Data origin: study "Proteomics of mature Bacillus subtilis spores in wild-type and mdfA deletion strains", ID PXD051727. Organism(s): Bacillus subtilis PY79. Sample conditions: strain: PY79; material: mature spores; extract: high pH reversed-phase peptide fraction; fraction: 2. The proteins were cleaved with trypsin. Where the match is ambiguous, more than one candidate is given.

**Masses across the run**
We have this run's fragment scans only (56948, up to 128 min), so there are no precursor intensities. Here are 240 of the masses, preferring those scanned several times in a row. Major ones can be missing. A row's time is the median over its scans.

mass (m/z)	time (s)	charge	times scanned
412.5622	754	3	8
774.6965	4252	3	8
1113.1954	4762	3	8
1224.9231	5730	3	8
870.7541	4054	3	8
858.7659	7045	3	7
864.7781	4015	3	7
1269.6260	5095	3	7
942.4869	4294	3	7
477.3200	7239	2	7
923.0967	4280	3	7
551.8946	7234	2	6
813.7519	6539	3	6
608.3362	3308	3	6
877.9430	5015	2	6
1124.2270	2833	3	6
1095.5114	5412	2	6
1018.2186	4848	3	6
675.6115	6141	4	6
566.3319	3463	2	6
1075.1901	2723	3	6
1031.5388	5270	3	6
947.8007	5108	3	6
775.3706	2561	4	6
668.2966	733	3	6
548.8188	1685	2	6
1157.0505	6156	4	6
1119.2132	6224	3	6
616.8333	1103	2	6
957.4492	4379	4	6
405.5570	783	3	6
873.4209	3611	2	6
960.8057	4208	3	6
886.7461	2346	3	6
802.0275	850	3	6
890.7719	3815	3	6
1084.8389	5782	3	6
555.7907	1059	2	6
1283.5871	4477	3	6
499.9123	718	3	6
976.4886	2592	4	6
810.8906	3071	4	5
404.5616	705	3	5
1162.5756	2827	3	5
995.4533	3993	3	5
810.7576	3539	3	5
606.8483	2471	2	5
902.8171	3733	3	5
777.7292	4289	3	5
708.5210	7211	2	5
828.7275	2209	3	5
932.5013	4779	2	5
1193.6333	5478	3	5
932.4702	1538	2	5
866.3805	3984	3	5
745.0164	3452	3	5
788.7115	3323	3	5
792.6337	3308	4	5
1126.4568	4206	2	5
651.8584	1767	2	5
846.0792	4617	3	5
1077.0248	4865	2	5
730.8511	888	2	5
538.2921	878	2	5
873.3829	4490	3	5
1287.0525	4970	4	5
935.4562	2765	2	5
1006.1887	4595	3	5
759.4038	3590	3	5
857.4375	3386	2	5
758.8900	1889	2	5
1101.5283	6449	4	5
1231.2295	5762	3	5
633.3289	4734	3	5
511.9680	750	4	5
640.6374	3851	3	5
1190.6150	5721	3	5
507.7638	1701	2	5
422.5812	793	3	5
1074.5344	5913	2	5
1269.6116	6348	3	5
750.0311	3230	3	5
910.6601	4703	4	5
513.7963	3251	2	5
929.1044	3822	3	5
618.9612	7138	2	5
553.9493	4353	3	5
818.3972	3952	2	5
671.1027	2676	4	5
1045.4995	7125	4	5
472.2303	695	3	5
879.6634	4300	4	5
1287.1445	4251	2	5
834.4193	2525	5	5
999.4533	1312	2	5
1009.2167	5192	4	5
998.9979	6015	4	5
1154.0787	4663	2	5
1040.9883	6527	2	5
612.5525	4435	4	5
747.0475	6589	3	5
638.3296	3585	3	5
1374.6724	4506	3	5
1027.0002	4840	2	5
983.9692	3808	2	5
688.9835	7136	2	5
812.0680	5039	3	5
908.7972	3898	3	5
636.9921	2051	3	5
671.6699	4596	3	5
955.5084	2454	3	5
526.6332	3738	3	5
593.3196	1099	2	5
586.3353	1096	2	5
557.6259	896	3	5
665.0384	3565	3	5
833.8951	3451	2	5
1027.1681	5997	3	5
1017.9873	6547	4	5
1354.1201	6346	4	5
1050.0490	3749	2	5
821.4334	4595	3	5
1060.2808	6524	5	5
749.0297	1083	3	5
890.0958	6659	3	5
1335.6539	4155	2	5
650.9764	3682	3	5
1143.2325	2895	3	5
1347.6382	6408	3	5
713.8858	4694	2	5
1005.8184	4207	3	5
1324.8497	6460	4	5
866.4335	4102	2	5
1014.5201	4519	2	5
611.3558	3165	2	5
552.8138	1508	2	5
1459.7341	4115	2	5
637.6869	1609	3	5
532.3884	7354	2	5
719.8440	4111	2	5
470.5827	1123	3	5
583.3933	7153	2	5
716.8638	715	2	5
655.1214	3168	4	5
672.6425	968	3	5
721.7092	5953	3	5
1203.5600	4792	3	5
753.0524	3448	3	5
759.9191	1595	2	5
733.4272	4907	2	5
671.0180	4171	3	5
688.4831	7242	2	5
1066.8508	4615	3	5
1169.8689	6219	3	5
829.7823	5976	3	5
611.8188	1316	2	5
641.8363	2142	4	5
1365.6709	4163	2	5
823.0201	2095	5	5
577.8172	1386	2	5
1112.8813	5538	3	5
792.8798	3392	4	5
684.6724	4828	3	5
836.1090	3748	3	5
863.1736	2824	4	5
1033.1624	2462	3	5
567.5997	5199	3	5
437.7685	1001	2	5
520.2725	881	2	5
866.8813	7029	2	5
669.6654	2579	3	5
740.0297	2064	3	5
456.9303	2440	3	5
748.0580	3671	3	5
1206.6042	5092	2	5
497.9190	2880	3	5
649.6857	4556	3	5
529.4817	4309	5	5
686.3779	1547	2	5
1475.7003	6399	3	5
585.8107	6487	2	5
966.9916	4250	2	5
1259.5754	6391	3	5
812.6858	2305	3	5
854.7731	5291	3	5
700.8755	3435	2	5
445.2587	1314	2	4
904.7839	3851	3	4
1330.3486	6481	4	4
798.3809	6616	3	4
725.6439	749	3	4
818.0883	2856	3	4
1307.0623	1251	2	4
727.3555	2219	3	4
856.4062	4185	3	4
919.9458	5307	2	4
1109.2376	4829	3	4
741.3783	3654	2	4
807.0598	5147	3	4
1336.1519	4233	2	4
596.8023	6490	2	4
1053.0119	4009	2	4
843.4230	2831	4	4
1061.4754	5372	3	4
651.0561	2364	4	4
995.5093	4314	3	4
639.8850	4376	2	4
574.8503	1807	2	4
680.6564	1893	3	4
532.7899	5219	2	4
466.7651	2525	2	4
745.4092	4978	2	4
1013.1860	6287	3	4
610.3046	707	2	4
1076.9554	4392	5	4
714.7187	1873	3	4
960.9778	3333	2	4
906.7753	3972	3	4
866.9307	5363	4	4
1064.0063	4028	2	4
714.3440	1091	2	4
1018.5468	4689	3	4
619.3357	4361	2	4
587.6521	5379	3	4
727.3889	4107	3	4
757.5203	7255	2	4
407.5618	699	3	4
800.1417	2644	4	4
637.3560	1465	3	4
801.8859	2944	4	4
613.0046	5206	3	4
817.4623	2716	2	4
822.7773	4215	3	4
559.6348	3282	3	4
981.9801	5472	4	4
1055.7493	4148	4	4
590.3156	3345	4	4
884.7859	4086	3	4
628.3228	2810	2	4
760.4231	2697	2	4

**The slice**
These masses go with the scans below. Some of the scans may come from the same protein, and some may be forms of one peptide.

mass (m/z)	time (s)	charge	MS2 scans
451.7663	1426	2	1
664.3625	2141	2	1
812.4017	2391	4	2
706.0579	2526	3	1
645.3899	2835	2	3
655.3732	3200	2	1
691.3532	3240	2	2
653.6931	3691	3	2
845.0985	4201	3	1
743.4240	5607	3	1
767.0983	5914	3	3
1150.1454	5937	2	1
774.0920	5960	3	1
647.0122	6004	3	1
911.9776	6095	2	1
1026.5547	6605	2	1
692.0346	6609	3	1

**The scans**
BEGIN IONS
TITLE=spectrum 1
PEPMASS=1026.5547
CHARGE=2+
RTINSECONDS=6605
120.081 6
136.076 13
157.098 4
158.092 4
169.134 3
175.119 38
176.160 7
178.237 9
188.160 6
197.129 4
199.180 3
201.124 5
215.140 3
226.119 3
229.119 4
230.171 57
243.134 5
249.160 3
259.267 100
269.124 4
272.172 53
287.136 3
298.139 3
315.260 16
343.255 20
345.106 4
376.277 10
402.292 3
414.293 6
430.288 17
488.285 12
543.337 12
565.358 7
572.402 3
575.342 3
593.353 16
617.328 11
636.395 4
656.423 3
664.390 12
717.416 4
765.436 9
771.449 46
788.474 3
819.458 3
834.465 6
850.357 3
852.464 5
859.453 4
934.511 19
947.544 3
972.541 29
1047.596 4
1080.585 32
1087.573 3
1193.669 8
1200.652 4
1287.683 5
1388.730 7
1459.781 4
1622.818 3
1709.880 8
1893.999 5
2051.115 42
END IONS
Interpreted peaks:
175.119 y(1)+ +R
488.285 y(4)+ +AIE
617.328 y(5)+ +E
859.453 y(7)+ +LE
972.541 y(8)+ +L
1087.573 y(9)+ +D
1200.652 y(10)+ +L
1287.683 y(11)+ +S
1388.730 y(12)+ +T
1459.781 y(13)+ +A
1622.818 y(14)+ +Y
1709.880 y(15)+ +S
343.255 b(1)+ +(+229.16)-L
430.288 b(2)+ +S
593.353 b(3)+ +Y
664.390 b(4)+ +A
765.436 b(5)+ +T
852.464 b(6)+ +S
1080.585 b(8)+ +LD
1193.669 b(9)+ +L
158.092 y(1)-NH3+
287.136 y(2)-NH3+
575.342 b(3)-H2O+
834.465 b(6)-H2O+
947.544 b(7)-H2O+
315.260 a(1)+
402.292 a(2)+
565.358 a(3)+
636.395 a(4)+
201.124 SL internal
215.140 LE-CO internal
229.119 LD internal
243.134 LE internal
136.076 Imm-Y
230.171 intact tag
Top hit: (+229.16)-LSYATSLDLLEEAIER
Assignment confidence: confident, 99%
Protein: Aspartate aminotransferase (aspB, P53001)

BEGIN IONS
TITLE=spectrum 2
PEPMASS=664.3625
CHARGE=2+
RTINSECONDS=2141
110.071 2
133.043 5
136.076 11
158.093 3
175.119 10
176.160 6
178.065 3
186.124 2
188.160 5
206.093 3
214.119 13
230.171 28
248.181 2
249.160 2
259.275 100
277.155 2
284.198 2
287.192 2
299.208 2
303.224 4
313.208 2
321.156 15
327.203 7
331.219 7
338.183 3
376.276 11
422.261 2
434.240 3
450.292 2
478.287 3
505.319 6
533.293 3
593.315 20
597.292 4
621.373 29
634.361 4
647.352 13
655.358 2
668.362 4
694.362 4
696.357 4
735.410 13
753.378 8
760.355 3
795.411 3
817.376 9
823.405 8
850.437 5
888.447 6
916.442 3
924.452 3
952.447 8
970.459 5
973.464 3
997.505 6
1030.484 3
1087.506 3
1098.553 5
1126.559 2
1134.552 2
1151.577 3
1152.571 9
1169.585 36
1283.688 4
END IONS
Interpreted peaks:
376.276 y(1)+ +K(+229.16)
505.319 y(2)+ +E
634.361 y(3)+ +E
735.410 y(4)+ +T
850.437 y(5)+ +D
997.505 y(6)+ +F
331.219 b(1)+ +(+229.16)-T
478.287 b(2)+ +F
593.315 b(3)+ +D
694.362 b(4)+ +T
823.405 b(5)+ +E
952.447 b(6)+ +E
303.224 a(1)+
450.292 a(2)+
795.411 a(5)+
924.452 a(6)+
655.358 parent-H2O++
230.171 intact tag
Top hit: (+229.16)-TFDTEEK(+229.16)
Assignment confidence: confident, 99%
Protein: Electron transfer flavoprotein subunit beta (etfB, P94550)

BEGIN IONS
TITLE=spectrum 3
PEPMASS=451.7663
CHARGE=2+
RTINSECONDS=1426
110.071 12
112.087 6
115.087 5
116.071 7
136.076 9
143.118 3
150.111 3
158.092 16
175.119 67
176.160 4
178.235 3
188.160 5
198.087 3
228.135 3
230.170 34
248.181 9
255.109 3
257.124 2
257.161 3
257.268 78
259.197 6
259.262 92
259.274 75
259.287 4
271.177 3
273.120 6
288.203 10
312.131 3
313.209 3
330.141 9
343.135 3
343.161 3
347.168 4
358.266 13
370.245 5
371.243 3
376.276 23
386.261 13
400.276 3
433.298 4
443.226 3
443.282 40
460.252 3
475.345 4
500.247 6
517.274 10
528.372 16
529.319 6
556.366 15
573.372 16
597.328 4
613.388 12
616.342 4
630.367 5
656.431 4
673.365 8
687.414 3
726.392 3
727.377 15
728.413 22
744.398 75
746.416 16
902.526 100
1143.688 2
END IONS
Interpreted peaks:
175.119 y(1)+ +R
347.168 y(3)+ +GD
460.252 y(4)+ +L
517.274 y(5)+ +G
616.342 y(6)+ +V
386.261 b(2)+ +(+229.16)-GV
443.282 b(3)+ +G
556.366 b(4)+ +L
613.388 b(5)+ +G
728.413 b(6)+ +D
158.092 y(1)-NH3+
273.120 y(2)-NH3+
330.141 y(3)-NH3+
443.226 y(4)-NH3+
500.247 y(5)-NH3+
259.197 a(1)+
358.266 a(2)+
528.372 a(4)+
902.526 parent+
228.135 GLG internal
343.161 GLGD internal
112.087 Imm-R-NH3
230.170 intact tag
Top hit: (+229.16)-GVGLGDR
Assignment confidence: confident, 99%
Protein: Pyruvate carboxylase (pyc, Q9KWU4)

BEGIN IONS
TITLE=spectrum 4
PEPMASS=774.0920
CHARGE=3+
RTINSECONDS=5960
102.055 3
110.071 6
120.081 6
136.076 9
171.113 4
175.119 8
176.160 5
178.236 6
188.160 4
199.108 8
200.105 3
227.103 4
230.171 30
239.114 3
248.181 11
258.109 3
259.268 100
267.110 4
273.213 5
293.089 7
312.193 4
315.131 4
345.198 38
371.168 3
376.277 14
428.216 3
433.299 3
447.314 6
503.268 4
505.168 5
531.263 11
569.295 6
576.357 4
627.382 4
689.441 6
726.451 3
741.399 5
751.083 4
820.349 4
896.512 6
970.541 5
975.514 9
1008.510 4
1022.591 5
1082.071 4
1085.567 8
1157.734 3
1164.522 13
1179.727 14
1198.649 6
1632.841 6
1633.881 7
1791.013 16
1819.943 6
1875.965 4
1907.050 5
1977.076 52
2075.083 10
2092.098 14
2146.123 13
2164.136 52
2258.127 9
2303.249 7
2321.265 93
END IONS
Interpreted peaks: no ion series assigned
Top hit: none found

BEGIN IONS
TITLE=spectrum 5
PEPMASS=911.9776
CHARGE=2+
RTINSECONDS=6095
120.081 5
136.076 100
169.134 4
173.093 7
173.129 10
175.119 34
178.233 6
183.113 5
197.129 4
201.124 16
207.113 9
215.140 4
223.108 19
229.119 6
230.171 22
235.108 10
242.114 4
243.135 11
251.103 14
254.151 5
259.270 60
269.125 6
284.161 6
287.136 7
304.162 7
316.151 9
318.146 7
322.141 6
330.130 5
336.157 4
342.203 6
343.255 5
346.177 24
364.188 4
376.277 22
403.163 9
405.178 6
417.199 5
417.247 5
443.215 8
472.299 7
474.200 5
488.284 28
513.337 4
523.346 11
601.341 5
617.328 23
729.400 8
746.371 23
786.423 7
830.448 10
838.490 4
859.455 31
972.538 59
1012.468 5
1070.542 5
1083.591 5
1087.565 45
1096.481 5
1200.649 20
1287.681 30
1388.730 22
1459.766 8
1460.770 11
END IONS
Against scan 1, this peptide measures about 229.15 Da lighter. The peaks in common include scan 1's y(5)+, y(7)+, y(8)+, y(9)+, y(10)+, y(11)+, y(12)+ and y(13)+.
Interpreted peaks:
175.119 y(1)+ +R
304.162 y(2)+ +E
417.247 y(3)+ +I
488.284 y(4)+ +A
617.328 y(5)+ +E
746.371 y(6)+ +E
859.455 y(7)+ +L
972.538 y(8)+ +L
1087.565 y(9)+ +D
1200.649 y(10)+ +L
1287.681 y(11)+ +S
1388.730 y(12)+ +T
1459.766 y(13)+ +A
201.124 b(2)+ +LS
364.188 b(3)+ +Y
287.136 y(2)-NH3+
1070.542 y(9)-NH3+
183.113 b(2)-H2O+
346.177 b(3)-H2O+
173.129 a(2)+
173.093 AT internal
207.113 YA-CO internal
215.140 LE-CO internal
223.108 SY-CO internal
229.119 LD internal
235.108 YA internal
243.135 LE internal
251.103 SY internal
316.151 SLD internal
318.146 YAT-H2O internal
322.141 SYA internal
330.130 EEA internal
336.157 YAT internal
342.203 LDL internal
417.199 TSLD internal
443.215 LEEA internal
136.076 Imm-Y
1460.770 y(13)+ 13C
Top hit: LSYATSLDLLEEAIER
Assignment confidence: confident, 99%
Protein: Aspartate aminotransferase (aspB, P53001)

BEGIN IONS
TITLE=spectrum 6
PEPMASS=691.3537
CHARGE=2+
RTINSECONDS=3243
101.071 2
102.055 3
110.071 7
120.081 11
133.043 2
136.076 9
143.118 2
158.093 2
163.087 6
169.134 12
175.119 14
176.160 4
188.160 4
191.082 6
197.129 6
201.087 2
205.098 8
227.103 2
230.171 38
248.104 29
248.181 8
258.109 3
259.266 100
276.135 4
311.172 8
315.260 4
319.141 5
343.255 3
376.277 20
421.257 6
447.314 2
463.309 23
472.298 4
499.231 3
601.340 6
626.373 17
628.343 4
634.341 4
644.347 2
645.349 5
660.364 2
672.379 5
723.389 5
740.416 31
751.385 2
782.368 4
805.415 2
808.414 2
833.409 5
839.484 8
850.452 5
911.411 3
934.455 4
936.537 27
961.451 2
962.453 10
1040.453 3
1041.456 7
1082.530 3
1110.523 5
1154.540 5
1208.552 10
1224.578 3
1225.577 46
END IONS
Interpreted peaks:
175.119 y(1)+ +R
421.257 y(3)+ +FV
343.255 b(1)+ +(+229.16)-I
472.298 b(2)+ +E
601.340 b(3)+ +E
672.379 b(4)+ +A
961.451 b(6)+ +C(+57.02)E
158.093 y(1)-NH3+
315.260 a(1)+
102.055 Imm-E
120.081 Imm-F
133.043 Imm-C(cam)
230.171 intact tag
Top hit: (+229.16)-IEEAC(+57.02)EFVR
Assignment confidence: fairly confident, 90%
Protein: 5'-nucleotidase YutF (yutF, O32125)

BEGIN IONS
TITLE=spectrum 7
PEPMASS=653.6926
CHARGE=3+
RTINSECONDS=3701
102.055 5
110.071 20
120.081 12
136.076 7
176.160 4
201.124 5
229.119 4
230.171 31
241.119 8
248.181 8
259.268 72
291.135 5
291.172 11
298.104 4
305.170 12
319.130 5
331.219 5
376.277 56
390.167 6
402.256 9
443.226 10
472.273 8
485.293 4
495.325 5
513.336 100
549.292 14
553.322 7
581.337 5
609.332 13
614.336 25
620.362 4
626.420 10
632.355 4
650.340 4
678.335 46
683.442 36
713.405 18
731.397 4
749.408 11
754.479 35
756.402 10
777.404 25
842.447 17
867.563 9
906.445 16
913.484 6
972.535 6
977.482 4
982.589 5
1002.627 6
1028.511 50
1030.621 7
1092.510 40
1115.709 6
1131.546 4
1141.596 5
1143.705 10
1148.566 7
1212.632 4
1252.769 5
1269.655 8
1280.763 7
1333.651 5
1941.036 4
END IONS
Interpreted peaks:
376.277 y(1)+ +K(+229.16)
513.336 y(2)+ +H
626.420 y(3)+ +I
683.442 y(4)+ +G
754.479 y(5)+ +A
867.563 y(6)+ +I
982.589 y(7)+ +D
331.219 b(1)+ +(+229.16)-T
402.256 b(2)+ +A
549.292 b(3)+ +M(+15.99)
678.335 b(4)+ +E
777.404 b(5)+ +V
906.445 b(6)+ +E
977.482 b(7)+ +A
1092.510 b(8)+ +D
1333.651 b(11)+ +IAG
495.325 y(2)-H2O+
485.293 b(3)-CH4SO+
614.336 b(4)-CH4SO+
713.405 b(5)-CH4SO+
842.447 b(6)-CH4SO+
913.484 b(7)-CH4SO+
1028.511 b(8)-CH4SO+
1141.596 b(9)-CH4SO+
1212.632 b(10)-CH4SO+
1269.655 b(11)-CH4SO+
650.340 a(4)+
749.408 a(5)+
201.124 EV-CO internal
229.119 EV internal
102.055 Imm-E
110.071 Imm-H
230.171 intact tag
Top hit: (+229.16)-TAM(+15.99)EVEADIAGIHK(+229.16)
Assignment confidence: confident, 99%
Protein: Uncharacterized protein YnbB (ynbB, P94479)

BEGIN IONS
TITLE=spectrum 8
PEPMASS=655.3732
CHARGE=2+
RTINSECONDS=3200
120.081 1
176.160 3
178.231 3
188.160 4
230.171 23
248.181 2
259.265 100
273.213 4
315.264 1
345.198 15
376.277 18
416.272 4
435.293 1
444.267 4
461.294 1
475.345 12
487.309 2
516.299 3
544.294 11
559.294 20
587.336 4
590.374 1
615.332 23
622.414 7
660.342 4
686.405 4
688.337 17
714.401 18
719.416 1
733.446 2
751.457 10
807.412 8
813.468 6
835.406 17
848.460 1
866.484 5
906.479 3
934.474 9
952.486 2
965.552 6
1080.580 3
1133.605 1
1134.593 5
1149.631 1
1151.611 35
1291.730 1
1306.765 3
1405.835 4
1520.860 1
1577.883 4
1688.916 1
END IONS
Interpreted peaks:
376.277 y(1)+ +K(+229.16)
475.345 y(2)+ +V
622.414 y(3)+ +F
751.457 y(4)+ +E
866.484 y(5)+ +D
965.552 y(6)+ +V
345.198 b(1)+ +(+229.16)-D
444.267 b(2)+ +V
559.294 b(3)+ +D
688.337 b(4)+ +E
835.406 b(5)+ +F
934.474 b(6)+ +V
733.446 y(4)-H2O+
416.272 a(2)+
660.342 a(4)+
807.412 a(5)+
906.479 a(6)+
120.081 Imm-F
230.171 intact tag
Top hit: (+229.16)-DVDEFVK(+229.16)
Assignment confidence: confident, 99%
Protein: Aspartate aminotransferase (aspB, P53001)
Probable second peptide in the scan: (+229.16)-AGGEAVVVQGDVTK(+229.16)EEDVK(+229.16) (4+), giving b(4)+ 544.294, y(3)+ 590.374, b(5)+ 615.332, b(6)+ 714.401, y(4)+ 719.416, b(7)+ 813.468, y(5)+ 848.460, y(7)+ 1306.765, y(8)+ 1405.835, y(9)+ 1520.860, y(10)+ 1577.883

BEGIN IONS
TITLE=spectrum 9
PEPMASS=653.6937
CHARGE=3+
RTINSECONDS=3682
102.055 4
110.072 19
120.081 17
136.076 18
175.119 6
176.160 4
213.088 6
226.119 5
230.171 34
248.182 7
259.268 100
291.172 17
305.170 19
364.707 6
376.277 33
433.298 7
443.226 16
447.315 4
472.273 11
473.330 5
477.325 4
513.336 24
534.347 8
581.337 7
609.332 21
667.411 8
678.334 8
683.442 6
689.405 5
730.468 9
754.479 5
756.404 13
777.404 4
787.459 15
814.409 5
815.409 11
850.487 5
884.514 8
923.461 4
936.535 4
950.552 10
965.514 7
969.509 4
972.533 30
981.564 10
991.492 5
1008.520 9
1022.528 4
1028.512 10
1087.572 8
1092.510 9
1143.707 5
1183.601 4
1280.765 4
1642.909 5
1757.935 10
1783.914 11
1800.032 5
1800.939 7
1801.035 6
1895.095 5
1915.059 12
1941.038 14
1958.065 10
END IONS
Same precursor as scan 7 and at about the same time. Recurring here: that scan's b(4)+, b(5)+, b(8)+, y(1)+, y(2)+, y(4)+ and y(5)+.
Interpreted peaks:
376.277 y(1)+ +K(+229.16)
513.336 y(2)+ +H
683.442 y(4)+ +GI
754.479 y(5)+ +A
678.334 b(4)+
777.404 b(5)+ +V
1092.510 b(8)+ +EAD
1028.512 b(8)-CH4SO+
102.055 Imm-E
110.072 Imm-H
230.171 intact tag
Top hit: (+229.16)-TAM(+15.99)EVEADIAGIHK(+229.16)
Assignment confidence: confident, 99%
Protein: Uncharacterized protein YnbB (ynbB, P94479)

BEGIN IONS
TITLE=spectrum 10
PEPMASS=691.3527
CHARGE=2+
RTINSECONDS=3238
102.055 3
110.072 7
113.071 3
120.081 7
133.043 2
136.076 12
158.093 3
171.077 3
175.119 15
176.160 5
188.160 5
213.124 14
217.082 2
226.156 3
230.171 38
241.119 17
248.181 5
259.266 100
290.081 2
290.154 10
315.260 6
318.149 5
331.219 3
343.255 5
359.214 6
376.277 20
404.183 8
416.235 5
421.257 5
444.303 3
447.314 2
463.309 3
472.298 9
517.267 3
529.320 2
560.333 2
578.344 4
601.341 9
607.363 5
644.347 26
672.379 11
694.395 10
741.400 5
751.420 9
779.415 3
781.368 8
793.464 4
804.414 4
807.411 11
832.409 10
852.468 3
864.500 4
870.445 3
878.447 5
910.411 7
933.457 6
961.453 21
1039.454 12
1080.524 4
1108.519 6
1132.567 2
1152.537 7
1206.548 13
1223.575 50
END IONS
Same precursor as scan 6 and at about the same time. Shared peaks include that scan's b(1)+, b(2)+, b(3)+, b(4)+, b(6)+, y(1)+ and y(3)+.
Interpreted peaks:
175.119 y(1)+ +R
421.257 y(3)+ +FV
781.368 y(6)+ +AC(+57.02)E
910.411 y(7)+ +E
1039.454 y(8)+ +E
343.255 b(1)+ +(+229.16)-I
472.298 b(2)+ +E
601.341 b(3)+ +E
672.379 b(4)+ +A
832.409 b(5)+ +C(+57.02)
961.453 b(6)+ +E
1108.519 b(7)+ +F
158.093 y(1)-NH3+
315.260 a(1)+
444.303 a(2)+
804.414 a(5)+
933.457 a(6)+
1080.524 a(7)+
102.055 Imm-E
120.081 Imm-F
133.043 Imm-C(cam)
230.171 intact tag
Top hit: (+229.16)-IEEAC(+57.02)EFVR
Assignment confidence: confident, 99%
Protein: 5'-nucleotidase YutF (yutF, O32125)

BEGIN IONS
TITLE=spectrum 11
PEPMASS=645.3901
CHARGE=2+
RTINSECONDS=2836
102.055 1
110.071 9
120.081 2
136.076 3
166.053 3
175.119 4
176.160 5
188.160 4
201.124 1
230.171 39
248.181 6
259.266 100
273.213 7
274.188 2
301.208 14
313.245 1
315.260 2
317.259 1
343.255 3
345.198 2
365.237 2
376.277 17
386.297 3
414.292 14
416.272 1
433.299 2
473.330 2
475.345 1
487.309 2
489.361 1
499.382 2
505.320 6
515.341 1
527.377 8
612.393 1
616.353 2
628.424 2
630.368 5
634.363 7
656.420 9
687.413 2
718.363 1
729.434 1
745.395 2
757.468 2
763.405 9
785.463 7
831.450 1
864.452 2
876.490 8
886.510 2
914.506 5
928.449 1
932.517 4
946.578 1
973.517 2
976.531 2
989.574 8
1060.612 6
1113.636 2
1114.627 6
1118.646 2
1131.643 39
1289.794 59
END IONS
Interpreted peaks:
376.277 y(1)+ +K(+229.16)
505.320 y(2)+ +E
634.363 y(3)+ +E
763.405 y(4)+ +E
876.490 y(5)+ +L
989.574 y(6)+ +L
301.208 b(1)+ +(+229.16)-A
414.292 b(2)+ +L
527.377 b(3)+ +L
656.420 b(4)+ +E
785.463 b(5)+ +E
914.506 b(6)+ +E
487.309 y(2)-H2O+
616.353 y(3)-H2O+
745.395 y(4)-H2O+
273.213 a(1)+
386.297 a(2)+
499.382 a(3)+
628.424 a(4)+
757.468 a(5)+
886.510 a(6)+
102.055 Imm-E
230.171 intact tag
Top hit: (+229.16)-ALLEEEK(+229.16)
Assignment confidence: confident, 99%
Protein: Aspartate aminotransferase (aspB, P53001)

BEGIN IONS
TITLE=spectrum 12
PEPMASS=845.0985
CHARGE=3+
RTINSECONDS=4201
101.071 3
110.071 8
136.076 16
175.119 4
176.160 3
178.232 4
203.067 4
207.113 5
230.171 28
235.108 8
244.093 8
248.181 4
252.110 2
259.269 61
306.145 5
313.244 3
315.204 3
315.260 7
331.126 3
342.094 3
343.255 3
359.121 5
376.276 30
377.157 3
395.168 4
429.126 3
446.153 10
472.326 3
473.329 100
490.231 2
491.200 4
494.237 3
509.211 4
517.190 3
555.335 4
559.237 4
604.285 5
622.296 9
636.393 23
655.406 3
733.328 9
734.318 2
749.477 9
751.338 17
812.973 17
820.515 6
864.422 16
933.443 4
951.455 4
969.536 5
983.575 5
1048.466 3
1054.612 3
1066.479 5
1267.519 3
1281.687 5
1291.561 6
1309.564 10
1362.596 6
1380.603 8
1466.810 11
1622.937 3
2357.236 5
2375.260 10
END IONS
Interpreted peaks:
376.276 y(1)+ +K(+229.16)
473.329 y(2)+ +P
636.393 y(3)+ +Y
749.477 y(4)+ +L
820.515 y(5)+ +A
983.575 y(6)+ +Y
1054.612 y(7)+ +A
395.168 b(3)+ +EQH
509.211 b(4)+ +N
622.296 b(5)+ +L
751.338 b(6)+ +E
864.422 b(7)+ +I
951.455 b(8)+ +S
1066.479 b(9)+ +D
1309.564 b(11)+ +QD
1380.603 b(12)+ +A
377.157 b(3)-H2O+
491.200 b(4)-H2O+
604.285 b(5)-H2O+
733.328 b(6)-H2O+
734.318 b(6)-NH3+
933.443 b(8)-H2O+
1048.466 b(9)-H2O+
1291.561 b(11)-H2O+
1362.596 b(12)-H2O+
203.067 SD internal
207.113 AY-CO internal
235.108 AY internal
244.093 DQ internal
252.110 HN internal
306.145 AYA internal
331.126 SDQ internal
359.121 DQD internal
446.153 SDQD internal
494.237 HNLE internal
101.071 Imm-Q
110.071 Imm-H
136.076 Imm-Y
230.171 intact tag
Top hit: EQHNLEISDQDAVAYALYPK(+229.16)
Assignment confidence: confident, 99%
Protein: Pyruvate carboxylase (pyc, Q9KWU4)

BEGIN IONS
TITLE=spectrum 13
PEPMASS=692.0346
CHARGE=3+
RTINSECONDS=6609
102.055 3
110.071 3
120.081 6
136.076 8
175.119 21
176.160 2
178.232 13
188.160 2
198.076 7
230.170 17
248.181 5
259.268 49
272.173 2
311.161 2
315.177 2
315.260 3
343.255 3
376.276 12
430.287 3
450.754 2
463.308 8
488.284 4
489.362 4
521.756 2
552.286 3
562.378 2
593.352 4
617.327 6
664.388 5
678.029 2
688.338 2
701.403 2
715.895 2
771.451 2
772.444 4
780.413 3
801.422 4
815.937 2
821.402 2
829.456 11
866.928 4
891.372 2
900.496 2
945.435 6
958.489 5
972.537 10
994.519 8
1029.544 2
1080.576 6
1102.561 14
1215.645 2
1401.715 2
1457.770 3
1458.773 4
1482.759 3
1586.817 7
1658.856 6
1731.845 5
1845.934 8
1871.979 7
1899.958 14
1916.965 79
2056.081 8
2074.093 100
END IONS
Compared with scan 1, the neutral mass is about 21.99 Da heavier. Recurring here: scan 1's b(1)+, b(2)+, b(3)+, b(4)+, y(1)+, y(4)+, y(5)+ and y(8)+. Moved by the same mass: that scan's b(8)+ to 1102.561, b(9)+ to 1215.645, y(15)+ to 1731.845.
Interpreted peaks:
175.119 y(1)+ +R
488.284 y(4)+ +AIE
617.327 y(5)+ +E
972.537 y(8)+ +LLE
1731.845 y(15)+
343.255 b(1)+ +(+229.16)-L
430.287 b(2)+ +S
593.352 b(3)+ +Y
664.388 b(4)+ +A
1102.561 b(8)+
1215.645 b(9)+ +L
1457.770 b(11)+ +LE
1586.817 b(12)+ +E
315.260 a(1)+
2074.093 parent+
102.055 Imm-E
136.076 Imm-Y
230.170 intact tag
1458.773 b(11)+ 13C
Top hit: (+229.16)-LSYATSLDLLEEAIER with a sodium ion in place of a proton (+21.982 Da) (unlocalised)
Assignment confidence: fairly confident, 90%
Protein: Aspartate aminotransferase (aspB, P53001)

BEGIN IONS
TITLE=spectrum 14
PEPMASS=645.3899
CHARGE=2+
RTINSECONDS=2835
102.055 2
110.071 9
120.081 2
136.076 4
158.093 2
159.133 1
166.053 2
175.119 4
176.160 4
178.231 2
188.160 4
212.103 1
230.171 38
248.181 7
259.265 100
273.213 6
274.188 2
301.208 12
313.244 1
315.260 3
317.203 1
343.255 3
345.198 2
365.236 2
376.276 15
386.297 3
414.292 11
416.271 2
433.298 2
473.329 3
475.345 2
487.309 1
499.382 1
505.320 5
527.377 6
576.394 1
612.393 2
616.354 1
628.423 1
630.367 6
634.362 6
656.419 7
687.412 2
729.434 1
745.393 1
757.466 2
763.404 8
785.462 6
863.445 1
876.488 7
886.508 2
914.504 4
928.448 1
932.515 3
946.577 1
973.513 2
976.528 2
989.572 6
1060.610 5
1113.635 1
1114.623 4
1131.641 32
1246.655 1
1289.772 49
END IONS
Same precursor as scan 11 and at about the same time. The peaks in common include scan 11's b(5)+, b(6)+, y(1)+, y(2)+, y(3)+, y(4)+, y(5)+ and y(6)+.
Interpreted peaks:
376.276 y(1)+ +K(+229.16)
505.320 y(2)+ +E
634.362 y(3)+ +E
763.404 y(4)+ +E
876.488 y(5)+ +L
989.572 y(6)+ +L
301.208 b(1)+ +(+229.16)-A
414.292 b(2)+ +L
527.377 b(3)+ +L
656.419 b(4)+ +E
785.462 b(5)+ +E
914.504 b(6)+ +E
487.309 y(2)-H2O+
616.354 y(3)-H2O+
745.393 y(4)-H2O+
273.213 a(1)+
386.297 a(2)+
499.382 a(3)+
628.423 a(4)+
757.466 a(5)+
886.508 a(6)+
1289.772 parent+
102.055 Imm-E
230.171 intact tag
Top hit: (+229.16)-ALLEEEK(+229.16)
Assignment confidence: confident, 99%
Protein: Aspartate aminotransferase (aspB, P53001)

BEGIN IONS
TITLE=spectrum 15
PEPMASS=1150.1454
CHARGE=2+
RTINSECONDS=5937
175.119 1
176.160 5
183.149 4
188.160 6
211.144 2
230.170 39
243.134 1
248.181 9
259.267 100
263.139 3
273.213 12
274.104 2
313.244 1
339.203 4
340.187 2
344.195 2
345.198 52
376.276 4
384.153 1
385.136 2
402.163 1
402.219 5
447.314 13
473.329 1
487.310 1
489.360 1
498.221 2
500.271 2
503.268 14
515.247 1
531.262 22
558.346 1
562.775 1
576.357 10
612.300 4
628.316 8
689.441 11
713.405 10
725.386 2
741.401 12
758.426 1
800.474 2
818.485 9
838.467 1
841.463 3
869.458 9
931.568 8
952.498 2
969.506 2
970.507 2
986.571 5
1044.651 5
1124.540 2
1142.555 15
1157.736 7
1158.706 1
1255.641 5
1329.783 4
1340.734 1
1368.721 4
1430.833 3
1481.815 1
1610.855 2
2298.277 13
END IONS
Interpreted peaks:
447.314 y(2)+ +K(+229.16)A
576.357 y(3)+ +E
689.441 y(4)+ +I
818.485 y(5)+ +E
931.568 y(6)+ +L
1044.651 y(7)+ +L
1157.736 y(8)+ +L
1329.783 y(10)+ +GD
1430.833 y(11)+ +T
345.198 b(1)+ +(+229.16)-N(+0.98)
402.219 b(2)+ +G
531.262 b(3)+ +E
628.316 b(4)+ +P
741.401 b(5)+ +I
869.458 b(6)+ +Q
970.507 b(7)+ +T
1142.555 b(9)+ +GD
1255.641 b(10)+ +L
1368.721 b(11)+ +L
1481.815 b(12)+ +L
1610.855 b(13)+ +E
558.346 y(3)-H2O+
800.474 y(5)-H2O+
952.498 b(7)-H2O+
1124.540 b(9)-H2O+
503.268 a(3)+
713.405 a(5)+
841.463 a(6)+
1340.734 a(11)+
183.149 PI-CO internal
211.144 PI internal
243.134 LE internal
274.104 TGD internal
339.203 PIQ internal
340.187 EPI internal
402.163 QTGD internal
487.310 EK(+229.16) internal
612.300 PIQTGD internal
230.170 intact tag
Top hit: (+229.16)-N(+0.98)GEPIQTGDLLLEIEK(+229.16)A
Assignment confidence: confident, 99%
Protein: Pyruvate carboxylase (pyc, Q9KWU4)

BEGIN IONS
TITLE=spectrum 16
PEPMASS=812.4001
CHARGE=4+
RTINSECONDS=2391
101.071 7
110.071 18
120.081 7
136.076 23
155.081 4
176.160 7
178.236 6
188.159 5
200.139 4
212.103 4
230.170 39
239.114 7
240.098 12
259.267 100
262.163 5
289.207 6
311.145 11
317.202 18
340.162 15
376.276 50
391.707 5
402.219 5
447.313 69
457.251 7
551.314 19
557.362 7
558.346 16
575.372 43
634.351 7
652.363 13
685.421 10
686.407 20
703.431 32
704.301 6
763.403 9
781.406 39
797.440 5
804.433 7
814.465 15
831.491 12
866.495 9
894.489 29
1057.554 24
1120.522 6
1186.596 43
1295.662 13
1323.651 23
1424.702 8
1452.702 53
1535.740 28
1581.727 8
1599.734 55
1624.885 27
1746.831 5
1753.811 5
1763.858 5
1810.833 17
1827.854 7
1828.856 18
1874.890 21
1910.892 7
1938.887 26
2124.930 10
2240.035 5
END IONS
Interpreted peaks:
376.276 y(1)+ +K(+229.16)
447.313 y(2)+ +A
575.372 y(3)+ +Q
703.431 y(4)+ +Q
831.491 y(5)+ +Q
317.202 b(1)+ +(+229.16)-S
551.314 b(3)+ +PH
652.363 b(4)+ +T
781.406 b(5)+ +E
894.489 b(6)+ +I
1057.554 b(7)+ +Y
1186.596 b(8)+ +E
1323.651 b(9)+ +H
1452.702 b(10)+ +E
1599.734 b(11)+ +M(+15.99)
1753.811 b(13)+ +PG
1810.833 b(14)+ +G
1938.887 b(15)+ +Q
557.362 y(3)-H2O+
558.346 y(3)-NH3+
685.421 y(4)-H2O+
686.407 y(4)-NH3+
814.465 y(5)-NH3+
634.351 b(4)-H2O+
1535.740 b(11)-CH4SO+
1581.727 b(11)-H2O+
1746.831 b(14)-CH4SO+
1874.890 b(15)-CH4SO+
289.207 a(1)+
866.495 a(6)+
1295.662 a(9)+
1424.702 a(10)+
1910.892 a(15)+
155.081 PG internal
212.103 PGG internal
239.114 HT internal
340.162 PGGQ internal
101.071 Imm-Q
110.071 Imm-H
136.076 Imm-Y
230.170 intact tag
Top hit: (+229.16)-SPHTEIYEHEM(+15.99)PGGQYSNLQQQAK(+229.16)
Assignment confidence: confident, 99%
Protein: Pyruvate carboxylase (pyc, Q9KWU4)

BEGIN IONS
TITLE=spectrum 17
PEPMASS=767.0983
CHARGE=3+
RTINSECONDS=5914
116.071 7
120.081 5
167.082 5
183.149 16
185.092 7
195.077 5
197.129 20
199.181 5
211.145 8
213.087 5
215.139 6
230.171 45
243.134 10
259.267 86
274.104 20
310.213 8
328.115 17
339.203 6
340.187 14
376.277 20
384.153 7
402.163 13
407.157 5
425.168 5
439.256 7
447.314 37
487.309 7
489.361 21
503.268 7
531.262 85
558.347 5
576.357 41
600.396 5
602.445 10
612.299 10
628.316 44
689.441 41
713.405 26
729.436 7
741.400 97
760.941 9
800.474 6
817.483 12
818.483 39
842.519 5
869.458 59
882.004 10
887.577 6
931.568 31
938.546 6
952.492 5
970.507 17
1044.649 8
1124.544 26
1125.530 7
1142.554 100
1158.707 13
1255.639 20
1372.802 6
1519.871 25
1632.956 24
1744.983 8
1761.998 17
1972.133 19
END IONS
Same neutral mass as scan 15, in a different charge state and at about the same time. Shared peaks include scan 15's b(9)+, b(10)+, y(2)+, y(3)+, y(4)+, y(5)+, y(6)+ and y(7)+.
Interpreted peaks:
447.314 y(2)+ +K(+229.16)A
576.357 y(3)+ +E
689.441 y(4)+ +I
818.483 y(5)+ +E
931.568 y(6)+ +L
1044.649 y(7)+ +L
531.262 b(3)+ +(+229.16)-N(+0.98)GE
628.316 b(4)+ +P
741.400 b(5)+ +I
869.458 b(6)+ +Q
970.507 b(7)+ +T
1142.554 b(9)+ +GD
1255.639 b(10)+ +L
558.347 y(3)-H2O+
800.474 y(5)-H2O+
952.492 b(7)-H2O+
1124.544 b(9)-H2O+
1125.530 b(9)-NH3+
503.268 a(3)+
713.405 a(5)+
183.149 PI-CO internal
211.145 PI internal
215.139 LE-CO internal
243.134 LE internal
274.104 TGD internal
339.203 PIQ internal
340.187 EPI internal
402.163 QTGD internal
487.309 EK(+229.16) internal
600.396 IEK(+229.16) internal
612.299 PIQTGD internal
729.436 EIEK(+229.16) internal
230.171 intact tag
Top hit: (+229.16)-N(+0.98)GEPIQTGDLLLEIEK(+229.16)A
Assignment confidence: confident, 98%
Protein: Pyruvate carboxylase (pyc, Q9KWU4)

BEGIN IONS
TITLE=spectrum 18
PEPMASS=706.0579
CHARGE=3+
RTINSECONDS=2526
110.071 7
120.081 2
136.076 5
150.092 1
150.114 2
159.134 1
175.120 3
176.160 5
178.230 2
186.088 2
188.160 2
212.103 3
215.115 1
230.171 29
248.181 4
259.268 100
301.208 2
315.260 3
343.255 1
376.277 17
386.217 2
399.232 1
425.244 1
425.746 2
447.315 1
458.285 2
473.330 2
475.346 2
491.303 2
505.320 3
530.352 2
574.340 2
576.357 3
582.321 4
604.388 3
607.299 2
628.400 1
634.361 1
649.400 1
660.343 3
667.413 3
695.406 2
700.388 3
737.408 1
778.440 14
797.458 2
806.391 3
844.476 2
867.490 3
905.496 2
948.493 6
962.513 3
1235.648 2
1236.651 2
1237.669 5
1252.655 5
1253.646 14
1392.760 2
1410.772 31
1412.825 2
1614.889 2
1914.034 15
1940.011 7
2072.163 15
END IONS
Interpreted peaks:
376.277 y(1)+ +K(+229.16)
505.320 y(2)+ +E
576.357 y(3)+ +A
948.493 y(7)+
582.321 b(4)+
695.406 b(5)+ +I
867.490 b(7)+ +TA
778.440 b(6)-H2O+
425.244 b(7)-H2O++
667.413 a(5)+
110.071 Imm-H
230.171 intact tag
425.746 b(7)-H2O++ 13C
Top hit: (+229.16)-HGGTITAVTVGGEEAEK(+229.16) selected as M+2
Assignment confidence: fairly confident, 90%
Protein: Electron transfer flavoprotein subunit beta (etfB, P94550)

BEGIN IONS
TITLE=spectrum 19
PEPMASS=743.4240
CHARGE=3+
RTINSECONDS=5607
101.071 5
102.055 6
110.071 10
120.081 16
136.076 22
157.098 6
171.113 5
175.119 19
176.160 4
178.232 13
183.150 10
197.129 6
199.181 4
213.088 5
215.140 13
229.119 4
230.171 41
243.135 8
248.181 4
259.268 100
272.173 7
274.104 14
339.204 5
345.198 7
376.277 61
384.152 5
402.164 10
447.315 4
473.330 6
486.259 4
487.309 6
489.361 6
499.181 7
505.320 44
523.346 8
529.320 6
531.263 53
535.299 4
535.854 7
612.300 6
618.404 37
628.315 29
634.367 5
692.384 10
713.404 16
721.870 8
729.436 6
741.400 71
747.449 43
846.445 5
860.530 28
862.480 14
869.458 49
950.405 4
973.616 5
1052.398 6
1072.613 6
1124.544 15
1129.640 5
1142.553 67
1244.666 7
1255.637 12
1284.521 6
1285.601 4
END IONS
Against scan 17, the neutral mass is about 71.02 Da lighter. Recurring here: scan 17's b(3)+, b(4)+, b(5)+, b(6)+, b(9)+ and b(10)+. Moved by the same mass: scan 17's y(4)+ to 618.404 (y(3)+ here), y(5)+ to 747.449 (y(4)+ here), y(6)+ to 860.530 (y(5)+ here), y(7)+ to 973.616 (y(6)+ here).
Interpreted peaks:
376.277 y(1)+ +K(+229.16)
505.320 y(2)+ +E
618.404 y(3)+ +I
747.449 y(4)+ +E
860.530 y(5)+ +L
973.616 y(6)+ +L
487.309 y(6)++
345.198 b(1)+ +(+229.16)-N(+0.98)
531.263 b(3)+ +GE
628.315 b(4)+ +P
741.400 b(5)+ +I
869.458 b(6)+ +Q
1142.553 b(9)+ +TGD
1255.637 b(10)+ +L
729.436 y(4)-H2O+
1124.544 b(9)-H2O+
713.404 a(5)+
215.140 LE-CO internal
229.119 DL internal
243.135 LE internal
274.104 TGD internal
339.204 PIQ internal
402.164 QTGD internal
612.300 PIQTGD internal
101.071 Imm-Q
102.055 Imm-E
230.171 intact tag
Top hit: (+229.16)-N(+0.98)GEPIQTGDLLLEIEK(+229.16)
Assignment confidence: confident, 99%
Protein: Pyruvate carboxylase (pyc, Q9KWU4)

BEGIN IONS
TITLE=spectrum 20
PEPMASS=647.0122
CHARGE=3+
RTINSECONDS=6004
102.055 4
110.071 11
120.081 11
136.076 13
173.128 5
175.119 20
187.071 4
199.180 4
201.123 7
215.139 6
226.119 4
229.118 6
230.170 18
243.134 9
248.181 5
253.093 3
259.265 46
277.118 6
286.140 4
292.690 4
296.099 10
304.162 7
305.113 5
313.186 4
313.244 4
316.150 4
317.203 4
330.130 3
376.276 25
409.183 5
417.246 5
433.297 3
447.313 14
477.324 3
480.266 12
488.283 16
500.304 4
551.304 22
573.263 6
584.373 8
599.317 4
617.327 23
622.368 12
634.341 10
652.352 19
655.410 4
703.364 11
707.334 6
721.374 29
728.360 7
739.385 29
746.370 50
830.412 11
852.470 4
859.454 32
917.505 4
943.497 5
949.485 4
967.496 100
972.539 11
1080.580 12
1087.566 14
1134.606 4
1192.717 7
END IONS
Against scan 1, this peptide measures about 113.08 Da lighter. Shared peaks include scan 1's y(1)+, y(4)+, y(5)+, y(7)+, y(8)+ and y(9)+. Moved by the same mass: scan 1's b(2)+ to 317.203 (b(1)+ here), b(3)+ to 480.266 (b(2)+ here), b(4)+ to 551.304 (b(3)+ here), b(5)+ to 652.352 (b(4)+ here), b(6)+ to 739.385 (b(5)+ here).
Interpreted peaks:
175.119 y(1)+ +R
304.162 y(2)+ +E
417.246 y(3)+ +I
488.283 y(4)+ +A
617.327 y(5)+ +E
746.370 y(6)+ +E
859.454 y(7)+ +L
972.539 y(8)+ +L
1087.566 y(9)+ +D
317.203 b(1)+ +(+229.16)-S
480.266 b(2)+ +Y
551.304 b(3)+ +A
652.352 b(4)+ +T
739.385 b(5)+ +S
852.470 b(6)+ +L
967.496 b(7)+ +D
1080.580 b(8)+ +L
599.317 y(5)-H2O+
728.360 y(6)-H2O+
634.341 b(4)-H2O+
721.374 b(5)-H2O+
949.485 b(7)-H2O+
173.128 SL-CO internal
201.123 SL internal
215.139 LE-CO internal
229.118 LD internal
243.134 LE internal
316.150 SLD internal
330.130 EEA internal
102.055 Imm-E
136.076 Imm-Y
230.170 intact tag
Top hit: (+229.16)-SYATSLDLLEEAIER
Assignment confidence: confident, 99%
Protein: Aspartate aminotransferase (aspB, P53001)

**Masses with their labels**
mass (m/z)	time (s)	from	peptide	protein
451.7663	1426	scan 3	(+229.16)-GVGLGDR	pyc
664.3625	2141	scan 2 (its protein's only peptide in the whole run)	(+229.16)-TFDTEEK(+229.16)	etfB (rests on one peptide)
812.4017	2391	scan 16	(+229.16)-SPHTEIYEHEM(+15.99)PGGQYSNLQQQAK(+229.16)	pyc
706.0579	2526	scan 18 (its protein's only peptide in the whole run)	(+229.16)-HGGTITAVTVGGEEAEK(+229.16) selected as M+2	etfB (rests on one peptide)
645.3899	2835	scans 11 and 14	(+229.16)-ALLEEEK(+229.16)	aspB
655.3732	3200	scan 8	(+229.16)-DVDEFVK(+229.16)	aspB
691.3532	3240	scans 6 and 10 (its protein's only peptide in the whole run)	(+229.16)-IEEAC(+57.02)EFVR	yutF (rests on one peptide)
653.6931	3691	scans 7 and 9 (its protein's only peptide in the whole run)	(+229.16)-TAM(+15.99)EVEADIAGIHK(+229.16)	ynbB (rests on one peptide)
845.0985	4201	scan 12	EQHNLEISDQDAVAYALYPK(+229.16)	pyc
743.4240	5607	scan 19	(+229.16)-N(+0.98)GEPIQTGDLLLEIEK(+229.16)	pyc
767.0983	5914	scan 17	(+229.16)-N(+0.98)GEPIQTGDLLLEIEK(+229.16)A	pyc
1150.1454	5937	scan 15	(+229.16)-N(+0.98)GEPIQTGDLLLEIEK(+229.16)A	pyc
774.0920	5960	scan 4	unassigned	-
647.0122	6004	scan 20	(+229.16)-SYATSLDLLEEAIER	aspB
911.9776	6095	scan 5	LSYATSLDLLEEAIER	aspB
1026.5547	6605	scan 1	(+229.16)-LSYATSLDLLEEAIER	aspB
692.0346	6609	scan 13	(+229.16)-LSYATSLDLLEEAIER with a sodium ion in place of a proton (+21.982 Da); the site is not settled	aspB

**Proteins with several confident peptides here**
- Scans 1, 5, 8, 11, 13, 14 and 20: 4 peptides of Aspartate aminotransferase (aspB, P53001). These scans cover residues 339-352 and 369-384 of its 393 residues.
- Scans 2 and 18: 2 peptides of Electron transfer flavoprotein subunit beta (etfB, P94550). These scans cover residues 10-16 and 51-67 of its 257 residues.
- Scans 3, 12, 15, 16, 17 and 19: 5 peptides of Pyruvate carboxylase (pyc, Q9KWU4). These scans cover residues 824-854, 964-983 and 1132-1148 of its 1148 residues.